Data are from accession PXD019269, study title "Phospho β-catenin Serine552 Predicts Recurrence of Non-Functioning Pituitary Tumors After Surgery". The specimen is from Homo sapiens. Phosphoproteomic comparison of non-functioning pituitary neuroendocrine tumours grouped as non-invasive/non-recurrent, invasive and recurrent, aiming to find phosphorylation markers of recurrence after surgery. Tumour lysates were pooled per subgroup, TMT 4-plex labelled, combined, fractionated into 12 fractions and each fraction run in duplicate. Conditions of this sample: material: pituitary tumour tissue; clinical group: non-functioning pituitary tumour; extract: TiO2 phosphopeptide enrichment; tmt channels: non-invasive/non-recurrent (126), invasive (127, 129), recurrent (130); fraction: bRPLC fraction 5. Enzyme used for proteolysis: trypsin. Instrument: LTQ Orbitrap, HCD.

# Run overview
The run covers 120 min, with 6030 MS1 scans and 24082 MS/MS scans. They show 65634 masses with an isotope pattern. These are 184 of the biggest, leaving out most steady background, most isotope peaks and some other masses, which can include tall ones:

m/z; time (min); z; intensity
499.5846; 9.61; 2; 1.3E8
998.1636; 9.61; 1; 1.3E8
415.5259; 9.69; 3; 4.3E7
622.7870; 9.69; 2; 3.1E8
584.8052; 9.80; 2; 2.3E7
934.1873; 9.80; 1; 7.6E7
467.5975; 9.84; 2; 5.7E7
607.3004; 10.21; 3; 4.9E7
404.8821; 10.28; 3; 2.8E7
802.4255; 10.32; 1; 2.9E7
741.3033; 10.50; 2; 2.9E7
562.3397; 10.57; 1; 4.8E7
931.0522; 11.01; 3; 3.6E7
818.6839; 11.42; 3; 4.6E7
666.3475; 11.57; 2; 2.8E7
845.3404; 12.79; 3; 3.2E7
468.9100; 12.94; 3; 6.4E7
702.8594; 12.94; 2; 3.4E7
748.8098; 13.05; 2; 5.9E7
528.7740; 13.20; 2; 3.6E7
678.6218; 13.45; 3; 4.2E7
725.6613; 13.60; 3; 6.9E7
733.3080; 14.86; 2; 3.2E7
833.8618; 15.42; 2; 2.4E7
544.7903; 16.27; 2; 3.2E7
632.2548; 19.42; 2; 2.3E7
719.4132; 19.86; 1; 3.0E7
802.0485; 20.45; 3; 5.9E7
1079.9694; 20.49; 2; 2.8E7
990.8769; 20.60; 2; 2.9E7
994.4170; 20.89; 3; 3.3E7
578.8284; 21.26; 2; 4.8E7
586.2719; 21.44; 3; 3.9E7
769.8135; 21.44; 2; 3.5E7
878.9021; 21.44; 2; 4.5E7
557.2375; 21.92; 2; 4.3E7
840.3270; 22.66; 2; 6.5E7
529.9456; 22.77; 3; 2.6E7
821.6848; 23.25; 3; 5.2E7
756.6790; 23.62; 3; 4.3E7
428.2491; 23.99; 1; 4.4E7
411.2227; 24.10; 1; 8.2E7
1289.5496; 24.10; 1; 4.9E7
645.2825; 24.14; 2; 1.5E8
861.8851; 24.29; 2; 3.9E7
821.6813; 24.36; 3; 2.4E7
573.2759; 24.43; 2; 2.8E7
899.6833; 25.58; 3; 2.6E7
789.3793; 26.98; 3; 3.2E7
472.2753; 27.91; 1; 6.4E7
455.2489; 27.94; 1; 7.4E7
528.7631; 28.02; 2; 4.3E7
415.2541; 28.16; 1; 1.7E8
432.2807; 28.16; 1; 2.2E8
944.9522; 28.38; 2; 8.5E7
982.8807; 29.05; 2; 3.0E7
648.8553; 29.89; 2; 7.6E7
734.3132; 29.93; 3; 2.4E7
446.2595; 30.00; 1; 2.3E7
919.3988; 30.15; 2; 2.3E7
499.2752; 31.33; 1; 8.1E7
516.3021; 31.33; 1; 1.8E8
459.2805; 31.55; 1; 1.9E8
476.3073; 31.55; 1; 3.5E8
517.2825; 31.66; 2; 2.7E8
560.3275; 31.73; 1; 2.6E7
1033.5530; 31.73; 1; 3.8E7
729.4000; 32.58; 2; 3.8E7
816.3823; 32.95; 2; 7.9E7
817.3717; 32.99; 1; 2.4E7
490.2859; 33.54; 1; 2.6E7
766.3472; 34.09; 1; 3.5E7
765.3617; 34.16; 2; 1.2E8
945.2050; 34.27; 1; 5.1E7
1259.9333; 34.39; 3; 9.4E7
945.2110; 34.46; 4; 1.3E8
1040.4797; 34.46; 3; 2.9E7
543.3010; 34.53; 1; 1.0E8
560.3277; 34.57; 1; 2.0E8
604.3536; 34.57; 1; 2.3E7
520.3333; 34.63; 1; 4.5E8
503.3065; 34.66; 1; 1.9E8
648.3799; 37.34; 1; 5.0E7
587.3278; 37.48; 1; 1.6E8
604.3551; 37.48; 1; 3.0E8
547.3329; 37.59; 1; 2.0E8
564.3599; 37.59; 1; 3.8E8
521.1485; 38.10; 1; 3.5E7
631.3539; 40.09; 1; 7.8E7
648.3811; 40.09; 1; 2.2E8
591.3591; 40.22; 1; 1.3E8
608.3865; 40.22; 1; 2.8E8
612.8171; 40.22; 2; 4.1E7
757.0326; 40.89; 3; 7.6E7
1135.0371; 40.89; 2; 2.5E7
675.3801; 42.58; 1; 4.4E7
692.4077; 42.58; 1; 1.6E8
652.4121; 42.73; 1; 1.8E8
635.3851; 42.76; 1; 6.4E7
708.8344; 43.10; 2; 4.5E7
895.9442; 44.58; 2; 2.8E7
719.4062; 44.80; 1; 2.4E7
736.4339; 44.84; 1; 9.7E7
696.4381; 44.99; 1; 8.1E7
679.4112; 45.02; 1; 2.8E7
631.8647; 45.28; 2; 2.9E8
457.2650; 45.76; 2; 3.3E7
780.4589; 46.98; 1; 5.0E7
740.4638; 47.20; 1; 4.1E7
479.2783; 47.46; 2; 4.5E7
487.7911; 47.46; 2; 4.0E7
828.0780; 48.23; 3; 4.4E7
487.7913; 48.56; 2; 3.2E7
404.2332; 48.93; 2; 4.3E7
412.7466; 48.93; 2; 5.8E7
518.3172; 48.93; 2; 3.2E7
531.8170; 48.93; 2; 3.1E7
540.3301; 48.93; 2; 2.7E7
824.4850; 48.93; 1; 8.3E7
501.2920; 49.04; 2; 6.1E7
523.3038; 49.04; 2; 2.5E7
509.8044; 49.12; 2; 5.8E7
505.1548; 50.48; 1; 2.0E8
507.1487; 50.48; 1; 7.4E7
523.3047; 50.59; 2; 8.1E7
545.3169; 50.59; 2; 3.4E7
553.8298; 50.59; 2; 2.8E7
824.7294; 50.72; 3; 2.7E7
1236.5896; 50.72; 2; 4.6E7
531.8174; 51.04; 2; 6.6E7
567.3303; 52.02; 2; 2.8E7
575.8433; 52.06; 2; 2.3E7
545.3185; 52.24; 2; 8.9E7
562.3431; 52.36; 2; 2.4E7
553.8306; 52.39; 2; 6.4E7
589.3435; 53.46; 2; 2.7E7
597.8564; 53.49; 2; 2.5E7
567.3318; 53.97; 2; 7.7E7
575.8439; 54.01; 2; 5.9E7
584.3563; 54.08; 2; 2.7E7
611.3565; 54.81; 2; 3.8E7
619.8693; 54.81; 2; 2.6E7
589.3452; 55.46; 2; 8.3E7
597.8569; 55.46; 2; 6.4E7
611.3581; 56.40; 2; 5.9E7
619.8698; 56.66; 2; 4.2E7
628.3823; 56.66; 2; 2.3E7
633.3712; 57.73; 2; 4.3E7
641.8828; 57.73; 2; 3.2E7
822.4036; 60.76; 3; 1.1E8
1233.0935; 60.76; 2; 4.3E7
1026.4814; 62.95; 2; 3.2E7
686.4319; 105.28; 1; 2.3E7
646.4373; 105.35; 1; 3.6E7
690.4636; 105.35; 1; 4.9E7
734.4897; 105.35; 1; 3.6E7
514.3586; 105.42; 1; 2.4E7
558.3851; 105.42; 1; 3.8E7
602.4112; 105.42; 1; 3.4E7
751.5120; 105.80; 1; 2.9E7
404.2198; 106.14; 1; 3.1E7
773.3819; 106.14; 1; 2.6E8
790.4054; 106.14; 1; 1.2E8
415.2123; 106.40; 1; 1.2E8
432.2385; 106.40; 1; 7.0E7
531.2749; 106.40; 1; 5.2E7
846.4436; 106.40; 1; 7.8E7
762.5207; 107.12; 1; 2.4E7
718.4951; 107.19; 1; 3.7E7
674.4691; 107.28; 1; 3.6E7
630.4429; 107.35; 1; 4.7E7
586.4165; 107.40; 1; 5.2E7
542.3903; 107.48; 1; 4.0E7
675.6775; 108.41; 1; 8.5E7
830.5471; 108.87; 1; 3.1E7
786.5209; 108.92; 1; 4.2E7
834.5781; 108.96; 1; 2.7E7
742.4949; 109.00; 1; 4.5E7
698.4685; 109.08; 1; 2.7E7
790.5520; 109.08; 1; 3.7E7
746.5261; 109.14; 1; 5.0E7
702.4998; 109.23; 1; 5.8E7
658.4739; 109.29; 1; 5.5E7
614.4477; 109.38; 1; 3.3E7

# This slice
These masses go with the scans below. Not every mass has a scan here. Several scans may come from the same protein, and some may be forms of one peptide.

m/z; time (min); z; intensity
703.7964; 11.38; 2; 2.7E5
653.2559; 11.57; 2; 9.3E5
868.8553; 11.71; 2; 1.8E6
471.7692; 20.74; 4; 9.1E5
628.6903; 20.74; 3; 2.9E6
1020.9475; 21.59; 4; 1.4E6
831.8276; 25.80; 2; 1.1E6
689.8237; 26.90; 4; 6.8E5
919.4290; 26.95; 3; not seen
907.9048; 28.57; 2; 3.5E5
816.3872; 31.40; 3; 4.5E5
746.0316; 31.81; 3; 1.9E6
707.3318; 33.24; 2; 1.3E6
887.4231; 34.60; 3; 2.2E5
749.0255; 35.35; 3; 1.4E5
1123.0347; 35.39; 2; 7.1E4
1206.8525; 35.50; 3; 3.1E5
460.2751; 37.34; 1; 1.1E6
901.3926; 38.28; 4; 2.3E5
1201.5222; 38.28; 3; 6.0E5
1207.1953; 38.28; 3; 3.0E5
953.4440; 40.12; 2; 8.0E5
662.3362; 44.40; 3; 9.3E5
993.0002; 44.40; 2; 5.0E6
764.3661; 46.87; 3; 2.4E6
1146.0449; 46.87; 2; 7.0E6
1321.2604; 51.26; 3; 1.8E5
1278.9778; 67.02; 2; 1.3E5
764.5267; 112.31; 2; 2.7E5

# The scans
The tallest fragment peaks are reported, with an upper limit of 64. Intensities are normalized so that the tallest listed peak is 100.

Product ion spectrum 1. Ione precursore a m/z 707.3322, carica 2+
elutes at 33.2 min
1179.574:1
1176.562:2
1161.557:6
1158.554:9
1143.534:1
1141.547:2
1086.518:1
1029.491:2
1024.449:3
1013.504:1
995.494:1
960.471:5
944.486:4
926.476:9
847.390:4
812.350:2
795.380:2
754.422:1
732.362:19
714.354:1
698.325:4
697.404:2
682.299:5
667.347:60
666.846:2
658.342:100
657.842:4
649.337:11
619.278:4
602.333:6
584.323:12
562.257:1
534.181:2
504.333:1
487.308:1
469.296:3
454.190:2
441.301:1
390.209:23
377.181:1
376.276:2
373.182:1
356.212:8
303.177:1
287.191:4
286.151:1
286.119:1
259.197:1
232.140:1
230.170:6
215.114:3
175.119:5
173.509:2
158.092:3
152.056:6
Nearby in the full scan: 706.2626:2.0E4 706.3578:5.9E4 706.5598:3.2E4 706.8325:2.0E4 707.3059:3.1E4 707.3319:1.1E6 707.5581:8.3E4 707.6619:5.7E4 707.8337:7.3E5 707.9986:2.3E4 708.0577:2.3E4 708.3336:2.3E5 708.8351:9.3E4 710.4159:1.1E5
Possible sequences:
  [TMT6plex]-GS[Phospho]LDLGGDSAGR: 99%
Peak labels: y1 175.119; y2 232.140; y3 303.177; y4 390.209; y6 562.257; y7 619.278; y8 732.362; y9 847.390; y10 960.471; b1 287.191; b2 454.190; b4 682.299; b5 795.380; b8 1024.449; y1-NH3 158.092; y2-NH3 215.114; y3-NH3 286.151; y4-NH3 373.182; y8-H2O 714.354; y11-H3PO4 1029.491; b2-H3PO4 356.212; b3-H3PO4 469.296; b4-H3PO4 584.323; b5-H3PO4 697.404; b6-H3PO4 754.422; b8-H3PO4 926.476; b9-H3PO4 1013.504; a1 259.197; parent-H3PO4^2 658.342; parent-H2O^2 698.325; whole tag 230.170

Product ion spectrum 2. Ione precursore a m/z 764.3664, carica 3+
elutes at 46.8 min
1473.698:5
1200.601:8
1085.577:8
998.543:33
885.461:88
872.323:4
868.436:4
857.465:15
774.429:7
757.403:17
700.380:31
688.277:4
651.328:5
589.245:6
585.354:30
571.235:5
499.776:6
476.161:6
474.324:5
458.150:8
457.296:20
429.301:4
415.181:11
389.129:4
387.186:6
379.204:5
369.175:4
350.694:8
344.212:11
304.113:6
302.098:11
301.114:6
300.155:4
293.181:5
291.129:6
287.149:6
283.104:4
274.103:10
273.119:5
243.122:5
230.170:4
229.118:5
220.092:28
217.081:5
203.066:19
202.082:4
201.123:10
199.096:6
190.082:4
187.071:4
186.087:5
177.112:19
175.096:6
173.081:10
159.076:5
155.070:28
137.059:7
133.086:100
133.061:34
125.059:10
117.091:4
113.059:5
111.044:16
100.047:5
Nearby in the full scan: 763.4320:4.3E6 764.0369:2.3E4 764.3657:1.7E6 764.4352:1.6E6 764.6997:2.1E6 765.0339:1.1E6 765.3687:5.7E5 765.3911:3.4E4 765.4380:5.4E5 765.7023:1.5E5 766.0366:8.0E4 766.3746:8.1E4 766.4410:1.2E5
Possible sequences:
  [TMT6plex]-NLQDGQISDTGDLGEDIASN: 99%
Peak labels: y1 133.061; y2 220.092; y3 291.129; b1 344.212; b2 457.296; b3 585.354; b4 700.380; b5 757.403; b6 885.461; b7 998.543; b8 1085.577; b9 1200.601; b12 1473.698; y2-H2O 202.082; y2-NH3 203.066; y3-H2O 273.119; y3-NH3 274.103; y4-NH3 387.186; y7-NH3 688.277; b6-NH3 868.436; a2 429.301; a6 857.465; TG internal 159.076; GQ internal 186.087; GE internal 187.071; IS internal 201.123; DT internal 217.081; DL internal 229.118; LGE internal 300.155; QDG internal 301.114; GED internal 302.098; SDT internal 304.113; DTGD internal 389.129; DLGE internal 415.181; whole tag 230.170

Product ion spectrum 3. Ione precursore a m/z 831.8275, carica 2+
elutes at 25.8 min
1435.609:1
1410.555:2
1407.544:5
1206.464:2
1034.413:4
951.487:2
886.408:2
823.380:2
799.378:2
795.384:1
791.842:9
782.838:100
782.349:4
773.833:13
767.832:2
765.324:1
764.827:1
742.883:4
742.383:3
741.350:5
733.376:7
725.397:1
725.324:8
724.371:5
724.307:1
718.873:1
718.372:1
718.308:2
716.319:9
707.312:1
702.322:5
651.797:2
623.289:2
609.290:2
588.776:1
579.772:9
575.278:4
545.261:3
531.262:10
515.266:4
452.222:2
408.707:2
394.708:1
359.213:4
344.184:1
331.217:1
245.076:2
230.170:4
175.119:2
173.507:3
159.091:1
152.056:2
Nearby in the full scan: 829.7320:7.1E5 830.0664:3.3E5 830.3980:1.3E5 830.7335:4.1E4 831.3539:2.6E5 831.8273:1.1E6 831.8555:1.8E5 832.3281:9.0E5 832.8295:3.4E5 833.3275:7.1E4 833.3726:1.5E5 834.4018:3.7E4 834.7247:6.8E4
Possible sequences:
  [TMT6plex]-EGDRESWS[Phospho]SGED: 65%
  [TMT6plex]-EGDRESWSS[Phospho]GED: 35%
Peak labels for the leading candidate: b1 359.213; b3 531.262; b6^2 452.222; b7^2 545.261; y2-H2O 245.076; y9-H3PO4 1034.413; y11-H3PO4 1206.464; b5-NH3 799.378; b6-NH3 886.408; b8-H3PO4^2 579.772; b9-H3PO4^2 623.289; b10-H3PO4^2 651.797; b11-H3PO4^2 716.319; a1 331.217; parent-H3PO4^2 782.838; imm W 159.091; whole tag 230.170

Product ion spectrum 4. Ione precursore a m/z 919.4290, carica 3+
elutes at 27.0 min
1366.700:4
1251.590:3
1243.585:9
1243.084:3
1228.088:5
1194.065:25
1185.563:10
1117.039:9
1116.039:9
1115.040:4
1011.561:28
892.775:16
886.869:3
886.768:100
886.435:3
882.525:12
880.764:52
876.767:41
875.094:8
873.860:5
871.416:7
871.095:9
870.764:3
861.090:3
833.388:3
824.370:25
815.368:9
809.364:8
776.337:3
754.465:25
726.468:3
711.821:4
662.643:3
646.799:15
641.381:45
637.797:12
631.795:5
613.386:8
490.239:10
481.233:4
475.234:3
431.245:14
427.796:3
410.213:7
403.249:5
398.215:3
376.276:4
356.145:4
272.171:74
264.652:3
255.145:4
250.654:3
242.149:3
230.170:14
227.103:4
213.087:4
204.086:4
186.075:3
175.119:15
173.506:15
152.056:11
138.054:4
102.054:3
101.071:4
Possible sequences:
  [TMT6plex]-GGSPIIQEPEEPSEHREESS[Phospho]PR: 85%
  something else: 15%
Peak labels: y1 175.119; y2 272.171; b3 431.245; b5 641.381; b6 754.465; b7 882.525; b8 1011.561; b11 1366.700; b18^2 1116.039; y2-NH3 255.145; y8-H3PO4^2 490.239; y11-H3PO4^2 646.799; y14-H3PO4^2 824.370; b20-H3PO4^2 1194.065; a3 403.249; a5 613.386; a6 726.468; parent-H3PO4^3 886.768; EP internal 227.103; IQ internal 242.149; EPE internal 356.145; imm Q 101.071; imm E 102.054; whole tag 230.170

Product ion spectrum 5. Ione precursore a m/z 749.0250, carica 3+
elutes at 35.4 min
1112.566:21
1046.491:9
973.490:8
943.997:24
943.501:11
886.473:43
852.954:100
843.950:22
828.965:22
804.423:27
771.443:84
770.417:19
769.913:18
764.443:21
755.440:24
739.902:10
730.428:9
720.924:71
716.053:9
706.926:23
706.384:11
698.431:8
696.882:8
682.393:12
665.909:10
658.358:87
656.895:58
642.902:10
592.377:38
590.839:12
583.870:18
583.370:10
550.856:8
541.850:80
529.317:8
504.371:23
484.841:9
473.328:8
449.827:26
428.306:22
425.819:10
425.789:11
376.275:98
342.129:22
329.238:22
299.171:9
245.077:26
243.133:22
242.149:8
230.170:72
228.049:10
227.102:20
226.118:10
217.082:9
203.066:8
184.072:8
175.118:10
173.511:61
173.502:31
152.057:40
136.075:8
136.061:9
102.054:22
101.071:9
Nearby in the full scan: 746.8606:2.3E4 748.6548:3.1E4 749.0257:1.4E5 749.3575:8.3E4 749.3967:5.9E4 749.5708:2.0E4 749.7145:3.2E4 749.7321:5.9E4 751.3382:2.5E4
Possible sequences:
  [TMT6plex]-VVLK[TMT6plex]S[Phospho]DTEQSEDNNE: 90%
  [TMT6plex]-VVLK[TMT6plex]SDT[Phospho]EQSEDNNE: 10%
Peak labels for the leading candidate: b1 329.238; b2 428.306; b4^2 449.827; b6^2 590.839; b9^2 769.913; y2-NH3 245.077; b6-H3PO4^2 541.850; b7-H3PO4^2 592.377; b8-H3PO4^2 656.895; b8-H2O^2 696.882; b9-H3PO4^2 720.924; b10-H3PO4^2 764.443; b10-H2O^2 804.423; b11-H3PO4^2 828.965; b12-H3PO4^2 886.473; b13-H3PO4^2 943.501; imm Q 101.071; imm E 102.054; whole tag 230.170; b9^2 isotope 770.417; b13-H3PO4^2 isotope 943.997

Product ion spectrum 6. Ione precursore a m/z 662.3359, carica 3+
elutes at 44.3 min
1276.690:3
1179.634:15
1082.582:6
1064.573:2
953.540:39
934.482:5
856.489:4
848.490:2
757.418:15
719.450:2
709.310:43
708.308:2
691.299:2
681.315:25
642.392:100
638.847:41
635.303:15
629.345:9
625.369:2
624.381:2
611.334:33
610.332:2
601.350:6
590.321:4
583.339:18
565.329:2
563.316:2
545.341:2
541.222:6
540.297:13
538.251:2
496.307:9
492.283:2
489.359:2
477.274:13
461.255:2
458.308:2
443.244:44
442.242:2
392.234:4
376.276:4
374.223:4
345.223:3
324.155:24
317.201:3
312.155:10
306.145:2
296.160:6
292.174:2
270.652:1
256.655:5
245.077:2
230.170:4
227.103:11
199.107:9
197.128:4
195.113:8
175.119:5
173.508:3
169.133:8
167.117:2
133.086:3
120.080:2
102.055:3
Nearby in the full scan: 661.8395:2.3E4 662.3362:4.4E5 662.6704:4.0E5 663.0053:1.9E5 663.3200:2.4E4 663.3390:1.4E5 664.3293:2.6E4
Possible sequences:
  [TMT6plex]-SGS[Phospho]PAPPEPVDPSLGLR: 99%
Peak labels: y1 175.119; y3 345.223; y4 458.308; y5 545.341; y6 642.392; y7 757.418; y8 856.489; y9 953.540; y9^2 477.274; y10 1082.582; y11 1179.634; y11^2 590.321; y12 1276.690; y12^2 638.847; b1 317.201; b2 374.223; b3 541.222; b5 709.310; y6-H2O 624.381; y6-NH3 625.369; y10-H2O 1064.573; b3-H3PO4 443.244; b4-H3PO4 540.297; b5-H3PO4 611.334; b5-H2O 691.299; b8-H3PO4 934.482; a5 681.315; PP-CO internal 167.117; PV-CO internal 169.133; PP internal 195.113; PV internal 197.128; PE-CO internal 199.107; PE internal 227.103; PPE-H2O internal 306.145; PVD internal 312.155; PPE internal 324.155; PEPVD internal 538.251; PPEPVD internal 635.303; imm E 102.055; whole tag 230.170

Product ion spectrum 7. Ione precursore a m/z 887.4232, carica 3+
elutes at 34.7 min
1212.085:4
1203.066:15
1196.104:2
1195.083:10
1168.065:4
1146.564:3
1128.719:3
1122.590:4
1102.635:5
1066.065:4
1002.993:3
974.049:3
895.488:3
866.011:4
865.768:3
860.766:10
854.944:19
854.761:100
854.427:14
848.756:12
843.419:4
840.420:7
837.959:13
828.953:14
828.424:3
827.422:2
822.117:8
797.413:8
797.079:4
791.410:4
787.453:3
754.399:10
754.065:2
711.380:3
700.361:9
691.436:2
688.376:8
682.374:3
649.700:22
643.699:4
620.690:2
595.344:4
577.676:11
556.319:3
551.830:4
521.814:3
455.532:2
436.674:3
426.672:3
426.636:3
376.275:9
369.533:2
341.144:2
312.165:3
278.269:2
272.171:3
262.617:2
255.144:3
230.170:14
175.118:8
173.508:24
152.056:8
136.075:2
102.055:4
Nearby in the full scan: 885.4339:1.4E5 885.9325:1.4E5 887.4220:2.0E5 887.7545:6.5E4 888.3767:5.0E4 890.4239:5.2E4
Possible sequences:
  [Acetyl]-MEES[Phospho]DSEK[TMT6plex]TTEK[TMT6plex]ENLGPR: 85%
  [Acetyl]-MEESDS[Phospho]EK[TMT6plex]TTEK[TMT6plex]ENLGPR: 5%
Peak labels for the leading candidate: y1 175.118; y2 272.171; y5 556.319; y7^2 521.814; y11^2 866.011; y13^2 974.049; y2-NH3 255.144; y3-NH3 312.165; y15-H3PO4^2 1066.065; parent-H3PO4^3 854.761; imm E 102.055; whole tag 230.170

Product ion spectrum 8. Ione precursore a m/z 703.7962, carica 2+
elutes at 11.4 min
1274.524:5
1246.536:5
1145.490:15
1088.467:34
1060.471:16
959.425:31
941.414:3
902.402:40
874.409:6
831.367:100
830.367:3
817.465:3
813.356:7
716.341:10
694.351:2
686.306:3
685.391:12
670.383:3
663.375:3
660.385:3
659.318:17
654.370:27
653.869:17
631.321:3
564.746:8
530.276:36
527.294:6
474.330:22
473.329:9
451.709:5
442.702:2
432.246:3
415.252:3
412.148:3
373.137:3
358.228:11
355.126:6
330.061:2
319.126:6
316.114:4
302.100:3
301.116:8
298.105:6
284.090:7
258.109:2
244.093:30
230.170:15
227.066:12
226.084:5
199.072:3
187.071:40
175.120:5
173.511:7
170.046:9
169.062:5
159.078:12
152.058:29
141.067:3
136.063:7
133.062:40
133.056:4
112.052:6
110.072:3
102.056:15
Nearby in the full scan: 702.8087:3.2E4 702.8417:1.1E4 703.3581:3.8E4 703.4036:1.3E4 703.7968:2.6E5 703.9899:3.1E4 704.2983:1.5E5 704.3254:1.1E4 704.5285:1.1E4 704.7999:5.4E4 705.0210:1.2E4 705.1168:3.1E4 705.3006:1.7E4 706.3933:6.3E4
Possible sequences:
  [TMT6plex]-QGDEGDAGEGEN: 99%
Peak labels: y1 133.062; y3 319.126; b1 358.228; b2 415.252; b3 530.276; b4 659.318; b5 716.341; b6 831.367; b7 902.402; b8 959.425; b9 1088.467; b10 1145.490; b11 1274.524; y2-H2O 244.093; y3-H2O 301.116; y3-NH3 302.100; b6-H2O 813.356; b8-H2O 941.414; a4 631.321; a7 874.409; a9 1060.471; a11 1246.536; EG-CO internal 159.078; EG-H2O internal 169.062; EG internal 187.071; AGE internal 258.109; EGE-H2O internal 298.105; EGE internal 316.114; EGDA internal 373.137; imm E 102.056; whole tag 230.170

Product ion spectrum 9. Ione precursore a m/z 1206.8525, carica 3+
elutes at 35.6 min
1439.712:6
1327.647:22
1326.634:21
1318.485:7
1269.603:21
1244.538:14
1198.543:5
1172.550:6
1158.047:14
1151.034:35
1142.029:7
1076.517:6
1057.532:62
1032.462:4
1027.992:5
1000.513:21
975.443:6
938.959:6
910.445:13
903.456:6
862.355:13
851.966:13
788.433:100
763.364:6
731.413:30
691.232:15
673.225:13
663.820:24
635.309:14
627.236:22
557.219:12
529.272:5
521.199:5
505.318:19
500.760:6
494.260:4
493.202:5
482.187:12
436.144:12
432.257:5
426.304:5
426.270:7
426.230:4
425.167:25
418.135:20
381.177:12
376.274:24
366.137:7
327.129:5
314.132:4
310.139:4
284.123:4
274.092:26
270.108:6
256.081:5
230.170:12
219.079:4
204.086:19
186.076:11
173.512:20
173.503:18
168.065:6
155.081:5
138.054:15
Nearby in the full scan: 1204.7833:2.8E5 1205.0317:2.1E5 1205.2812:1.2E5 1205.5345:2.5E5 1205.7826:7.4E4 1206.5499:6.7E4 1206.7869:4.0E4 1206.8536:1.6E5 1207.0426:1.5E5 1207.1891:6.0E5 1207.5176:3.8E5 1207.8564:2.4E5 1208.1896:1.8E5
Possible sequences:
  GGGGDM[Oxidation]AEPSEAGDAPPDDGPPGELGPDGPDGPEEK[TMT6plex]: 90%
Peak labels: y1 376.274; y2 505.318; y4 731.413; y5 788.433; y6 903.456; y7 1000.513; y7^2 500.760; y8 1057.532; y8^2 529.272; y9 1172.550; y10 1269.603; y10^2 635.309; y11 1326.634; y11^2 663.820; y12 1439.712; y16^2 910.445; y17^2 938.959; y21^2 1151.034; b8 691.232; b15 1318.485; y21-H2O^2 1142.029; b8-CH4SO 627.236; b8-H2O 673.225; GP internal 155.081; M[Oxidation]A internal 219.079; DGP internal 270.108; DAP internal 284.123; PPD internal 310.139; EPS internal 314.132; GPDG internal 327.129; DAPP internal 381.177; PPDD internal 425.167; PPDDG internal 482.187; PPGEL internal 494.260; PSEAGD internal 557.219; whole tag 230.170; y11 isotope 1327.647

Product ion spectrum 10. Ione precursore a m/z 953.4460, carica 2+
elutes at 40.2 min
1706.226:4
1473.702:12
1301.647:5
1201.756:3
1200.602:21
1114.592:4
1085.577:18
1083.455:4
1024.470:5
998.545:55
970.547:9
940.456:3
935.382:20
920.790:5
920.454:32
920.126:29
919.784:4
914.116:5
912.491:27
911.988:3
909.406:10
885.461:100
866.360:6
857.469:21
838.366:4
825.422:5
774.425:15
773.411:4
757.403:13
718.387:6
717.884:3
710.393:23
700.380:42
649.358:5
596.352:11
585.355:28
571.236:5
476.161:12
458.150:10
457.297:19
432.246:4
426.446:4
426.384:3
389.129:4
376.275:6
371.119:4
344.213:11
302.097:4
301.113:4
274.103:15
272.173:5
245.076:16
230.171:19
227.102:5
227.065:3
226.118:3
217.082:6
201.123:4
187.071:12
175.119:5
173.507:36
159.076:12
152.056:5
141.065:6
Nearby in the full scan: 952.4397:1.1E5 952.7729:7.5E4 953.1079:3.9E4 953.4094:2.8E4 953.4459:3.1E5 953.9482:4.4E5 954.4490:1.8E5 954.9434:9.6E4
Against scan 2, this peptide measures about 385.20 Da lighter. The peaks in common include scan 2's b3, b4, b5, b6, b7, b8, b9 and b12.
Possible sequences:
  [TMT6plex]-NLQDGQISDTGDLGED: 99%
Peak labels: b1 344.213; b2 457.297; b3 585.355; b4 700.380; b5 757.403; b6 885.461; b7 998.545; b8 1085.577; b9 1200.602; b10 1301.647; b12 1473.702; y2-H2O 245.076; y3-H2O 302.097; a6 857.469; a7 970.547; TG-H2O internal 141.065; TG internal 159.076; GE internal 187.071; IS internal 201.123; DT internal 217.082; DTG internal 274.103; QDG internal 301.113; DTGD internal 389.129; whole tag 230.171

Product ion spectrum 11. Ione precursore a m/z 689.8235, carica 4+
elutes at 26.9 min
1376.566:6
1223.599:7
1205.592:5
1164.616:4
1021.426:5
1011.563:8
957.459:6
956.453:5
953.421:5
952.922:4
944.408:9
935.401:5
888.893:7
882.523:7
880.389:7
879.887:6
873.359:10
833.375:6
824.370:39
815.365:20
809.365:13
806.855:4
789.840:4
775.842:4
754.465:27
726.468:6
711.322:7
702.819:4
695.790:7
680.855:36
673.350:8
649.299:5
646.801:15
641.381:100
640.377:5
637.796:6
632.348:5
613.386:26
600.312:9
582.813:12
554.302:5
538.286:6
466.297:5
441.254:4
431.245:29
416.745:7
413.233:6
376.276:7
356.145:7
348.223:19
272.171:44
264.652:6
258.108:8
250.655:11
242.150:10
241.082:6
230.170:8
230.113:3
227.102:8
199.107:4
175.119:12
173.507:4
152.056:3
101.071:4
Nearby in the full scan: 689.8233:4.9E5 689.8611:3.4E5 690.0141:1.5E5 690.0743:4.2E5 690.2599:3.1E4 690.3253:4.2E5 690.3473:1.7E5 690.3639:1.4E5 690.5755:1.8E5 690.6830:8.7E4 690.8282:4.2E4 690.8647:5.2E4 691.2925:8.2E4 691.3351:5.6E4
The same neutral mass as scan 4, in a different charge state and at about the same time. The peaks in common include that scan's b3, b5, b6, b7, b8, y1 and y2.
Possible sequences:
  [TMT6plex]-GGSPIIQEPEEPSEHREESS[Phospho]PR: 75%
  [TMT6plex]-GGSPIIQEPEEPSEHREES[Phospho]SPR: 10%
  [TMT6plex]-GGSPIIQEPEEPS[Phospho]EHREESSPR: 5%
Peak labels for the leading candidate: y1 175.119; y2 272.171; y11^2 695.790; y14^2 873.359; b3 431.245; b5 641.381; b6 754.465; b7 882.523; b8 1011.563; y11-H3PO4^2 646.801; y12-H3PO4^2 711.322; y13-H3PO4^2 775.842; y14-H3PO4^2 824.370; y15-H3PO4^2 888.893; y16-H3PO4^2 952.922; b3-H2O 413.233; a5 613.386; a6 726.468; EP-CO internal 199.107; EP internal 227.102; QE-CO internal 230.113; IQ internal 242.150; QE internal 258.108; EPE internal 356.145; imm Q 101.071; whole tag 230.170; y16-H3PO4^2 isotope 953.421

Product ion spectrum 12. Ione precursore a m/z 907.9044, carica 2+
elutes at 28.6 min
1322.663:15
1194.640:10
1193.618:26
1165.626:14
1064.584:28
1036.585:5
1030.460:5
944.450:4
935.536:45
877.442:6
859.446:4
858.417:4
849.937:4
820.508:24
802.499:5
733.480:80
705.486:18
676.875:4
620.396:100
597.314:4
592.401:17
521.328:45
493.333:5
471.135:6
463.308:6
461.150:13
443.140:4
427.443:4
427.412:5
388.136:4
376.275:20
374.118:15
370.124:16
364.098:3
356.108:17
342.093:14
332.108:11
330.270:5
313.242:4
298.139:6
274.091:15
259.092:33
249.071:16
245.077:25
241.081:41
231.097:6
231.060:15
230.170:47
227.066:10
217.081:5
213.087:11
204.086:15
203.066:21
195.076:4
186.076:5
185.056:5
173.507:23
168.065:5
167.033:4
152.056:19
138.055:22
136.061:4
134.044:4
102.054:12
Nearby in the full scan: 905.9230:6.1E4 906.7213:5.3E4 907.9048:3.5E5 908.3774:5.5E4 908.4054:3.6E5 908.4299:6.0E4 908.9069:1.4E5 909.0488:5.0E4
Possible sequences:
  K[TMT6plex]YVISDEEEEDDD: 99%
Peak labels: y1 134.044; y2 249.071; y3 364.098; b2 521.328; b3 620.396; b4 733.480; b5 820.508; b6 935.536; b7 1064.584; b8 1193.618; b8^2 597.314; b9 1322.663; y2-H2O 231.060; b5-H2O 802.499; a1 330.270; a2 493.333; a3 592.401; a4 705.486; a7 1036.585; a8 1165.626; SD-H2O internal 185.056; SD internal 203.066; DE-CO internal 217.081; DE-H2O internal 227.066; EE-CO internal 231.097; EE-H2O internal 241.081; DE internal 245.077; EE internal 259.092; SDE internal 332.108; DEE-H2O internal 356.108; EEE-H2O internal 370.124; DEE internal 374.118; EEE internal 388.136; SDEE internal 461.150; imm E 102.054; whole tag 230.170

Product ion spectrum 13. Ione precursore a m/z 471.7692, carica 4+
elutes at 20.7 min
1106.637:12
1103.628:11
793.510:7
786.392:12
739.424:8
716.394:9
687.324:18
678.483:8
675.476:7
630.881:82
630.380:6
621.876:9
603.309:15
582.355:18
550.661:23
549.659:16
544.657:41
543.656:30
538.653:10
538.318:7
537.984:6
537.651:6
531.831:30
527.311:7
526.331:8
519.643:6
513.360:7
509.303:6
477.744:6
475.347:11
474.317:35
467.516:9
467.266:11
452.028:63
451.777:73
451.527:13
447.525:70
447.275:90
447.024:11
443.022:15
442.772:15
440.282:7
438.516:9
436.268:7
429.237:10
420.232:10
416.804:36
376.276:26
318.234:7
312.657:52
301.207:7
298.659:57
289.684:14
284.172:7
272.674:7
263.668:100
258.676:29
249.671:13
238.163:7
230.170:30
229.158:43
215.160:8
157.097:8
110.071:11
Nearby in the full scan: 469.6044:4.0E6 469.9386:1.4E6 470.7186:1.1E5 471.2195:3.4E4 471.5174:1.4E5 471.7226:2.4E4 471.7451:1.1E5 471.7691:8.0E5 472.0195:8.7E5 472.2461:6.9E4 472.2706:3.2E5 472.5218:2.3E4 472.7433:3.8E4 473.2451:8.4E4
Possible sequences:
  [TMT6plex]-ARS[Phospho]PTDDK[TMT6plex]VK[TMT6plex]: 99%
Peak labels: y1 376.276; y2 475.347; y3^2 416.804; y4^2 474.317; y5^2 531.831; y6^2 582.355; y7^2 630.881; b1 301.207; b2^2 229.158; b3^2 312.657; y7-H2O^2 621.876; b2-NH3 440.282; b3-H3PO4 526.331; b3-H3PO4^2 263.668; b6-H3PO4^2 420.232; b7-H3PO4^2 477.744; parent-H3PO4^4 447.275; parent-H2O^4 467.266; parent-NH3^4 467.516; whole tag 230.170; parent-H3PO4^4 isotope 447.525

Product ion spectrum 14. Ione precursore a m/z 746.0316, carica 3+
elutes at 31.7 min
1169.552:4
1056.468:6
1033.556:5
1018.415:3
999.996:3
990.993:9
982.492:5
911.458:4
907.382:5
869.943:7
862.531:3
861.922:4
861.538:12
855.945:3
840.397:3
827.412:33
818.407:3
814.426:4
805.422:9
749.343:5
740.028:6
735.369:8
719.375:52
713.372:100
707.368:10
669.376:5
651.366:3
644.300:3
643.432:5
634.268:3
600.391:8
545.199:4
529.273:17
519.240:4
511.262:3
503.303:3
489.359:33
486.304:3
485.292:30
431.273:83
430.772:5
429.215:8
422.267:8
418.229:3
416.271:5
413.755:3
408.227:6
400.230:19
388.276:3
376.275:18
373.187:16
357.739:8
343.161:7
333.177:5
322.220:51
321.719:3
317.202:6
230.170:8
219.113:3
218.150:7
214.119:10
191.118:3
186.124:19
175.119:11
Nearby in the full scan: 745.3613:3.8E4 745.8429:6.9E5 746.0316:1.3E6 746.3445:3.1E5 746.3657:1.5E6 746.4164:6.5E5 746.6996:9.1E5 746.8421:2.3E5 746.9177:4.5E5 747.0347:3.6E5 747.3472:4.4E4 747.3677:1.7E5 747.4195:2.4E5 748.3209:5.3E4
Possible sequences:
  [TMT6plex]-SVS[Phospho]PSPSVLSEGRDEPQR: 65%
  [TMT6plex]-SVSPS[Phospho]PSVLSEGRDEPQR: 35%
Peak labels for the leading candidate: y1 175.119; y3 400.230; y4 529.273; y5 644.300; y7^2 429.215; y13^2 735.369; y15^2 827.412; b1 317.202; b2 416.271; y4-H2O 511.262; y7-NH3 840.397; y9-NH3 1056.468; y10-NH3 1169.552; y15-H2O^2 818.407; y16-H3PO4^2 861.922; y17-H3PO4^2 911.458; b3-H3PO4 485.292; b5-H3PO4 669.376; b5-H2O 749.343; b14-H3PO4^2 805.422; b15-H3PO4^2 869.943; b17-H3PO4^2 982.492; a2 388.276; parent-H3PO4^3 713.372; parent-H2O^3 740.028; whole tag 230.170

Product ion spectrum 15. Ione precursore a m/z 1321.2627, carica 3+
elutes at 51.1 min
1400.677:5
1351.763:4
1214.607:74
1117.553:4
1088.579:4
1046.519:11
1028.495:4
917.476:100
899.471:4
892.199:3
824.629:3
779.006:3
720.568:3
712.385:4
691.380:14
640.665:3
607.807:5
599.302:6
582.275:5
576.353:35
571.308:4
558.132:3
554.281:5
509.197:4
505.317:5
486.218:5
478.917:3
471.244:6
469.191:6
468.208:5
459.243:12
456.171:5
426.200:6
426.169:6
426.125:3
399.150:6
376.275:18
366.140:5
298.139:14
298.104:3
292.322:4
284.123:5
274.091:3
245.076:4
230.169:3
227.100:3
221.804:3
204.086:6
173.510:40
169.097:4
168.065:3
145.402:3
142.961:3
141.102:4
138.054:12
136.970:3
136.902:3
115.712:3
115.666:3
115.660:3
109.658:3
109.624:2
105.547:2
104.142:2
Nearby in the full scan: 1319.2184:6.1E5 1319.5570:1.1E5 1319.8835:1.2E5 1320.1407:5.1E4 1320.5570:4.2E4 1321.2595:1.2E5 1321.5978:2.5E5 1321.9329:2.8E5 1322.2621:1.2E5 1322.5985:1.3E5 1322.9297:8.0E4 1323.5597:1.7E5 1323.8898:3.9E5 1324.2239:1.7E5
Possible sequences:
  QLEDILSTYC[Carbamidomethyl]VDNNQGGPGEDGAQGEPAEPEDAEK[TMT6plex]: 90%
Peak labels: y1 376.275; y2 505.317; y3 576.353; y4 691.380; y6 917.476; y6^2 459.243; y7 1046.519; y8 1117.553; y9 1214.607; y9^2 607.807; y11 1400.677; b4 486.218; b5 599.302; b6 712.385; y6-H2O 899.471; b4-H2O 468.208; b4-NH3 469.191; b5-NH3 582.275; a5 571.308; PA-CO internal 141.102; PA internal 169.097; EP internal 227.100; ED internal 245.076; PGE internal 284.123; EPA internal 298.139; PGED internal 399.150; PGEDG internal 456.171; LEDI internal 471.244; whole tag 230.169

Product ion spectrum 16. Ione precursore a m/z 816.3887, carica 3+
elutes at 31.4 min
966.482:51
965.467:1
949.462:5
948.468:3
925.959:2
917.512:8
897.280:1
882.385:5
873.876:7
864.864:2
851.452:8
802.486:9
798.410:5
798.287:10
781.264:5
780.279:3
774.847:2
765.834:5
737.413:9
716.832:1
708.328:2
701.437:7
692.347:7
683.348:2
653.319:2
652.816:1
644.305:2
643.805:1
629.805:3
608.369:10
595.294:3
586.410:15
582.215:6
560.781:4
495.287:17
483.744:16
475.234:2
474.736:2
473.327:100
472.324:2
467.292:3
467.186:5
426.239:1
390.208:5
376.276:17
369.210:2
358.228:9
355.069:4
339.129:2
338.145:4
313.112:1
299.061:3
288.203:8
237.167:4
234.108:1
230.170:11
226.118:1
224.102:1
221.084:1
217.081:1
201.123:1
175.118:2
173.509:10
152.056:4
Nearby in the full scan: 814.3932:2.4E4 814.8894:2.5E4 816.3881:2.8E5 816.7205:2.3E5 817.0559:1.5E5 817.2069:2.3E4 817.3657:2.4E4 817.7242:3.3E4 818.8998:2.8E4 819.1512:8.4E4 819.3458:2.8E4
Possible sequences:
  [TMT6plex]-QHLENDPGS[Phospho]NEDTDIPK[TMT6plex]: 99%
Peak labels: y1 376.276; y2 473.327; y2^2 237.167; y3 586.410; y4 701.437; y5 802.486; y6 917.512; b1 358.228; b2 495.287; b3 608.369; b4 737.413; b4^2 369.210; b5 851.452; b6 966.482; b6^2 483.744; b8^2 560.781; y11-H3PO4^2 692.347; b6-H2O 948.468; b6-NH3 949.462; b6-H2O^2 474.736; b6-NH3^2 475.234; b9-H3PO4^2 595.294; b11-H3PO4^2 716.832; b14-H3PO4^2 882.385; a2 467.292; DT internal 217.081; whole tag 230.170

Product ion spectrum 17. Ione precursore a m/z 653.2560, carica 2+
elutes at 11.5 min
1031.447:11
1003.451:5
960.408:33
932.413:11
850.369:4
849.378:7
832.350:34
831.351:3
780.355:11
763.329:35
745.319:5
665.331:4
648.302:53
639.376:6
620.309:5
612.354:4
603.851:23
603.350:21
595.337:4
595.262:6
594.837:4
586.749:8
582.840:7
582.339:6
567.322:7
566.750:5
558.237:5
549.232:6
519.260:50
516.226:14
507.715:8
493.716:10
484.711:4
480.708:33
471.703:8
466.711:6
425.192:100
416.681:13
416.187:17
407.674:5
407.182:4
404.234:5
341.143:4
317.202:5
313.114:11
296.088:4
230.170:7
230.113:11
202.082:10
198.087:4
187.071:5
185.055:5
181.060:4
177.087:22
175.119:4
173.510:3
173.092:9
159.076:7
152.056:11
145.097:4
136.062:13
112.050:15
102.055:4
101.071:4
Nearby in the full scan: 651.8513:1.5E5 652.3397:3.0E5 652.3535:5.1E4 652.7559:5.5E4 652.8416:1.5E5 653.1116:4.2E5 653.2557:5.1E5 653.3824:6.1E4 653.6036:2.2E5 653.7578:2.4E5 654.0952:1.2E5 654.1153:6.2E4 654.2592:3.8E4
Possible sequences:
  [TMT6plex]-SSDEDS[Phospho]QATG: 99%
Peak labels: y2 177.087; b1 317.202; b2 404.234; b3 519.260; b4 648.302; b5 763.329; y2-H2O 159.076; y3-H2O 230.113; b5-H2O 745.319; b6-H3PO4 832.350; b7-H3PO4 960.408; b8-H3PO4 1031.447; a4 620.309; imm Q 101.071; imm E 102.055; whole tag 230.170

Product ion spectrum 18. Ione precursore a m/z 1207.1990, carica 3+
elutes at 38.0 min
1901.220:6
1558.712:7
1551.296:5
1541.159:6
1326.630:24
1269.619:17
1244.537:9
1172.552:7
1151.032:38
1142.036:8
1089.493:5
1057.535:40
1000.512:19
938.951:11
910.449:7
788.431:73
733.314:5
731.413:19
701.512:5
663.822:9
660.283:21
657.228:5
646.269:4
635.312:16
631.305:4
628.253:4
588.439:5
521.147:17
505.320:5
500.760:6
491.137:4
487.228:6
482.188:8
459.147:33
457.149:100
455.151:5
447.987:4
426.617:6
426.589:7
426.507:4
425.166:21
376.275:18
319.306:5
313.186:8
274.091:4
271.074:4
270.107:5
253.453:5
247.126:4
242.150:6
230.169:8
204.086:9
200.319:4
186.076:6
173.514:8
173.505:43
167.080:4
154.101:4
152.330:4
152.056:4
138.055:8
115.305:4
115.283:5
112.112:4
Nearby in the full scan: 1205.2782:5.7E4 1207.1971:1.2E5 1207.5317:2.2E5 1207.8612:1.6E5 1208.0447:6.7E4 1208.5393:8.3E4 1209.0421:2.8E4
Relative to scan 9, this peptide measures about 1.04 Da heavier. Shared peaks include scan 9's y9, y10, y10^2, y11, y11^2, y16^2, y17^2 and y21^2.
Possible sequences:
  [TMT6plex]-DM[Oxidation]AEPSEAGDAPPDDGPPGELGPDGPDGPEEK[TMT6plex]: 75%
  [TMT6plex]-DMAEP[Oxidation]SEAGDAPPDDGPPGELGPDGPDGPEEK[TMT6plex]: 10%
Peak labels for the leading candidate: y1 376.275; y2 505.320; y4 731.413; y5 788.431; y7 1000.512; y7^2 500.760; y8 1057.535; y9 1172.552; y10 1269.619; y10^2 635.312; y11 1326.630; y11^2 663.822; y16^2 910.449; y17^2 938.951; y21^2 1151.032; y21-H2O^2 1142.036; DGP internal 270.107; PPDD internal 425.166; PPDDG internal 482.188; whole tag 230.169

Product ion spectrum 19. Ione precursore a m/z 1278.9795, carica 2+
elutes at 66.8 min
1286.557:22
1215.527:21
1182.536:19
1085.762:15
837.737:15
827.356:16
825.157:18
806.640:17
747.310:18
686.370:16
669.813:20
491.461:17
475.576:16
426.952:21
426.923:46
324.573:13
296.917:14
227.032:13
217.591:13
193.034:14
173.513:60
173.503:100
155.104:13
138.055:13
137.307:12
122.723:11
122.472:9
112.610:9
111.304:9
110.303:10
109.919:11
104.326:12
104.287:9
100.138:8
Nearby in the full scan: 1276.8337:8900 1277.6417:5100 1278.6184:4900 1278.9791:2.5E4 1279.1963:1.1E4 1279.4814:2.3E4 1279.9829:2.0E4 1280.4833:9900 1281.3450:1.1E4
Possible sequences: unassigned

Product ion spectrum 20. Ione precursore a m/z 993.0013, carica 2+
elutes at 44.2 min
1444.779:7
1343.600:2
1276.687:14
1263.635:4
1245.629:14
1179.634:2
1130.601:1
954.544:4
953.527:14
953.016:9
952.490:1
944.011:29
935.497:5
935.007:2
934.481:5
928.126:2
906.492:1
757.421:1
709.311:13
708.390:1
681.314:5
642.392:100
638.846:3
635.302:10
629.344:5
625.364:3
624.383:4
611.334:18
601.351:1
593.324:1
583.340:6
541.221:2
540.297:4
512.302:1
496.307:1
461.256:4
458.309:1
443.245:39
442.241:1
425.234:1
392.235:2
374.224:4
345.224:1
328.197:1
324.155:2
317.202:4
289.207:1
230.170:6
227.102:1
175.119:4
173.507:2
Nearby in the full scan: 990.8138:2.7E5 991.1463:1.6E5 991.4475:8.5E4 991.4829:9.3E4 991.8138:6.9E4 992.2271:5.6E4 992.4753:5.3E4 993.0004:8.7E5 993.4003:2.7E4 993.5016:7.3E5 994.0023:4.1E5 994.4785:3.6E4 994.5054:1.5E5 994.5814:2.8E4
Same neutral mass as scan 6, in a different charge state and at about the same time. Shared peaks include scan 6's y1, y3, y4, y6, y7, y11, y12 and y12^2.
Possible sequences:
  [TMT6plex]-SGS[Phospho]PAPPEPVDPSLGLR: 99%
Peak labels: y1 175.119; y3 345.224; y4 458.309; y6 642.392; y7 757.421; y11 1179.634; y12 1276.687; y12^2 638.846; y14 1444.779; b1 317.202; b2 374.224; b3 541.221; b5 709.311; b11 1343.600; y3-NH3 328.197; y6-H2O 624.383; y6-NH3 625.364; b3-H3PO4 443.245; b4-H3PO4 540.297; b5-H3PO4 611.334; b6-H3PO4 708.390; b8-H3PO4 934.481; b10-H3PO4 1130.601; b11-H3PO4 1245.629; a1 289.207; a5 681.314; parent-H3PO4^2 944.011; PE internal 227.102; PPE internal 324.155; PPEPVD internal 635.302; whole tag 230.170

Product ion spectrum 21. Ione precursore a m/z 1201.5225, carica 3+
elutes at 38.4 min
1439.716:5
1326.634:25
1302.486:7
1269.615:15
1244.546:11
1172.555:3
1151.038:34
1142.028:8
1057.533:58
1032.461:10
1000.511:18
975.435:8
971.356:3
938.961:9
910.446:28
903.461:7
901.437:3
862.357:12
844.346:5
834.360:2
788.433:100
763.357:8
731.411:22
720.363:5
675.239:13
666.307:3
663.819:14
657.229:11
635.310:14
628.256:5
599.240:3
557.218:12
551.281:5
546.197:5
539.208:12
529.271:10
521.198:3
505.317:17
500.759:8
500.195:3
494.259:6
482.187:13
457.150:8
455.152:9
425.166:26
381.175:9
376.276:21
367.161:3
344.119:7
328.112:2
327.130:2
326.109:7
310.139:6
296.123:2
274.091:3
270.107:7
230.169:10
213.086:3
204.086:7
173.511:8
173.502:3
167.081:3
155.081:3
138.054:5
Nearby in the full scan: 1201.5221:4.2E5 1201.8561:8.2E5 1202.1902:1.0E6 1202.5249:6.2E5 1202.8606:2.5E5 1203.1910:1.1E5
Compared with scan 9, this peptide measures about 15.99 Da lighter. Shared peaks include that scan's y10, y10^2, y11, y11^2, y12, y16^2, y17^2 and y21^2. Moved by the same mass: that scan's b8 to 675.239, b15 to 1302.486.
Possible sequences:
  GGGGDMAEPSEAGDAPPDDGPPGELGPDGPDGPEEK[TMT6plex]: 90%
Peak labels: y1 376.276; y2 505.317; y4 731.411; y5 788.433; y6 903.461; y7 1000.511; y7^2 500.759; y8 1057.533; y8^2 529.271; y9 1172.555; y10 1269.615; y10^2 635.310; y11 1326.634; y11^2 663.819; y12 1439.716; y12^2 720.363; y16^2 910.446; y17^2 938.961; y21^2 1151.038; b5 344.119; b7 546.197; b8 675.239; b15 1302.486; y16-H2O^2 901.437; y21-H2O^2 1142.028; b5-H2O 326.109; b6-H2O 457.150; b8-H2O 657.229; GP internal 155.081; PD internal 213.086; DGP internal 270.107; PPD internal 310.139; GPDG internal 327.130; PDD internal 328.112; DGPP internal 367.161; DAPP internal 381.175; PPDD internal 425.166; PPDDG internal 482.187; PPGEL internal 494.259; PDGPDG internal 539.208; PPGELG internal 551.281; PSEAGD internal 557.218; whole tag 230.169

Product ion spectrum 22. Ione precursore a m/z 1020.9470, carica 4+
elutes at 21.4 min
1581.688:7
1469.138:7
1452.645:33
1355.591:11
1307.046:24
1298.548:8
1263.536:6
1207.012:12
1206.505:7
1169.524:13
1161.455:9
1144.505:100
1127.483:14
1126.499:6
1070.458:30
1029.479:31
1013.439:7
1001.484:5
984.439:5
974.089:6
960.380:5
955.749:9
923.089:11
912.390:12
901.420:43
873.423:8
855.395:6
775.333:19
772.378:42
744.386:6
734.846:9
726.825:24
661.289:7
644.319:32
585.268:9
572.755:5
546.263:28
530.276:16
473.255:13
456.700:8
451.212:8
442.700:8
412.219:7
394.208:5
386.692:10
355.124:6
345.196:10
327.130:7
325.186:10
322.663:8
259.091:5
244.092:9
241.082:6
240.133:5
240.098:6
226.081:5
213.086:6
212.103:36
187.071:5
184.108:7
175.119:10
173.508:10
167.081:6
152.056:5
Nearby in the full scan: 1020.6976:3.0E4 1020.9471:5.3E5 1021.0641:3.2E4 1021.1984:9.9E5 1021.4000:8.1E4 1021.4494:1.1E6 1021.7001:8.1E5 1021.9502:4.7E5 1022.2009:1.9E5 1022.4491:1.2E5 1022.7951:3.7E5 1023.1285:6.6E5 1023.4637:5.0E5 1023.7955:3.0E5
Possible sequences: no confident match

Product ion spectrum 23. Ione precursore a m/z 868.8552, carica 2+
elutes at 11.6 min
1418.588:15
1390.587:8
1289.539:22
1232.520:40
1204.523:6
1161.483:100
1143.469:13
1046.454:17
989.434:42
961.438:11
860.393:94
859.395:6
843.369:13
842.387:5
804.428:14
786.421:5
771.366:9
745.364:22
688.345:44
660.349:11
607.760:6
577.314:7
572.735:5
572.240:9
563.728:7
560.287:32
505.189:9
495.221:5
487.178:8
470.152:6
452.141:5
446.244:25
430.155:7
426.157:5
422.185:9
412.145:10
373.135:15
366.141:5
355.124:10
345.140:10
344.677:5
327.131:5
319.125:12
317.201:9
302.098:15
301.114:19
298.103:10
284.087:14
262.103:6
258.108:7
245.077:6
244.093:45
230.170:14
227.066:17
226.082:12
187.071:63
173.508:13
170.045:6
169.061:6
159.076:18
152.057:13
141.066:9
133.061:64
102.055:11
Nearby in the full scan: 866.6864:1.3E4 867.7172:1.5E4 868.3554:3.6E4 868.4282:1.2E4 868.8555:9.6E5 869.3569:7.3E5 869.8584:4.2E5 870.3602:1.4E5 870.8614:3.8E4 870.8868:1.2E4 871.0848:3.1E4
Against scan 8, this peptide measures about 330.12 Da heavier. The peaks in common include that scan's y1 and y3. Shifted by that mass: scan 8's b1 to 688.345 (b4 here), b2 to 745.364 (b5 here), b3 to 860.393 (b6 here), b4 to 989.434 (b7 here), b5 to 1046.454 (b8 here).
Possible sequences:
  [TMT6plex]-SENQGDEGDAGEGEN: 99%
Peak labels: y1 133.061; y2 262.103; y3 319.125; y5 505.189; b1 317.201; b2 446.244; b3 560.287; b4 688.345; b5 745.364; b6 860.393; b7 989.434; b8 1046.454; b9 1161.483; b10 1232.520; b11 1289.539; b12 1418.588; y2-H2O 244.093; y2-NH3 245.077; y3-H2O 301.114; y3-NH3 302.098; y4-H2O 430.155; y5-H2O 487.178; b6-H2O 842.387; b6-NH3 843.369; b9-H2O 1143.469; a4 660.349; a7 961.438; a10 1204.523; a12 1390.587; EG-CO internal 159.076; EG-H2O internal 169.061; EG internal 187.071; AGE internal 258.108; EGDA internal 373.135; imm E 102.055; whole tag 230.170

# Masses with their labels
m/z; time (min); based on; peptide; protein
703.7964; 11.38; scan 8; [TMT6plex]-QGDEGDAGEGEN; YWHAB
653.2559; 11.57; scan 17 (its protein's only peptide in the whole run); [TMT6plex]-SSDEDS[Phospho]QATG; SLC23A2 (rests on one peptide)
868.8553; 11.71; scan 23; [TMT6plex]-SENQGDEGDAGEGEN; YWHAB
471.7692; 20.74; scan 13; [TMT6plex]-ARS[Phospho]PTDDK[TMT6plex]VK[TMT6plex]; PRP4K
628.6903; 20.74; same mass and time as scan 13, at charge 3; [TMT6plex]-ARS[Phospho]PTDDK[TMT6plex]VK[TMT6plex]; PRP4K
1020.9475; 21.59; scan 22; unlabelled; -
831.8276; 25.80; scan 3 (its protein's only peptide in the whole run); [TMT6plex]-EGDRESWS[Phospho]SGED (site uncertain); NES (rests on one peptide)
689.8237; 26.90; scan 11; [TMT6plex]-GGSPIIQEPEEPSEHREESS[Phospho]PR (site uncertain); ANK2
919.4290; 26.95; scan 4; [TMT6plex]-GGSPIIQEPEEPSEHREESS[Phospho]PR; ANK2
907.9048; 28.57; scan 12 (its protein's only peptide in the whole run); K[TMT6plex]YVISDEEEEDDD; LEO1 (rests on one peptide)
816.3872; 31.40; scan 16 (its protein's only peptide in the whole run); [TMT6plex]-QHLENDPGS[Phospho]NEDTDIPK[TMT6plex]; TXNL1 (rests on one peptide)
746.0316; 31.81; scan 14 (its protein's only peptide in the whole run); [TMT6plex]-SVS[Phospho]PSPSVLSEGRDEPQR (site uncertain); CADPS2 (rests on one peptide)
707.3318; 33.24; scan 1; [TMT6plex]-GS[Phospho]LDLGGDSAGR; HNRNPU
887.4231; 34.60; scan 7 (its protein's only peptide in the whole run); [Acetyl]-MEES[Phospho]DSEK[TMT6plex]TTEK[TMT6plex]ENLGPR (site uncertain); RRAGB (rests on one peptide)
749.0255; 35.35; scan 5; [TMT6plex]-VVLK[TMT6plex]S[Phospho]DTEQSEDNNE (site uncertain); ANK2
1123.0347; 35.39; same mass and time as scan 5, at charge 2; [TMT6plex]-VVLK[TMT6plex]S[Phospho]DTEQSEDNNE (site uncertain); ANK2
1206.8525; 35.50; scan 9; GGGGDM[Oxidation]AEPSEAGDAPPDDGPPGELGPDGPDGPEEK[TMT6plex]; SNRNP70
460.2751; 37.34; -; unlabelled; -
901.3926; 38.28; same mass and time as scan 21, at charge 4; GGGGDMAEPSEAGDAPPDDGPPGELGPDGPDGPEEK[TMT6plex]; SNRNP70
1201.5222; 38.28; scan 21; GGGGDMAEPSEAGDAPPDDGPPGELGPDGPDGPEEK[TMT6plex]; SNRNP70
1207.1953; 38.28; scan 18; [TMT6plex]-DM[Oxidation]AEPSEAGDAPPDDGPPGELGPDGPDGPEEK[TMT6plex] (site uncertain); SNRNP70
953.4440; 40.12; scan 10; [TMT6plex]-NLQDGQISDTGDLGED; KIF21A
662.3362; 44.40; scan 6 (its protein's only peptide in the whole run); [TMT6plex]-SGS[Phospho]PAPPEPVDPSLGLR; BAIAP3 (rests on one peptide)
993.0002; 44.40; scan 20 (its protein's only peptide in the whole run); [TMT6plex]-SGS[Phospho]PAPPEPVDPSLGLR; BAIAP3 (rests on one peptide)
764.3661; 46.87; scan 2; [TMT6plex]-NLQDGQISDTGDLGEDIASN; KIF21A
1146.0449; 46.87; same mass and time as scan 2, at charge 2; [TMT6plex]-NLQDGQISDTGDLGEDIASN; KIF21A
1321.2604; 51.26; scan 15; QLEDILSTYC[Carbamidomethyl]VDNNQGGPGEDGAQGEPAEPEDAEK[TMT6plex]; TXLNA
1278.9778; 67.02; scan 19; unlabelled; -
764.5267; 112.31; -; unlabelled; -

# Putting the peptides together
- Scans 2 and 10: 2 peptides of Kinesin-like protein KIF21A (KIF21A, Q7Z4S6). These scans cover residues 1655-1674 of its 1674 residues.
- Scans 4, 5 and 11: 2 peptides of Ankyrin-2 (ANK2, Q01484). These scans cover residues 3821-3842 and 3943-3957 of its 3957 residues.
- Scans 8 and 23: 2 peptides of 14-3-3 protein beta/alpha (YWHAB, P31946). These scans cover residues 232-246 of its 246 residues.
- Scans 9, 18 and 21: 2 peptides of U1 small nuclear ribonucleoprotein 70 kDa (SNRNP70, P08621). These scans cover residues 311-346 of its 437 residues.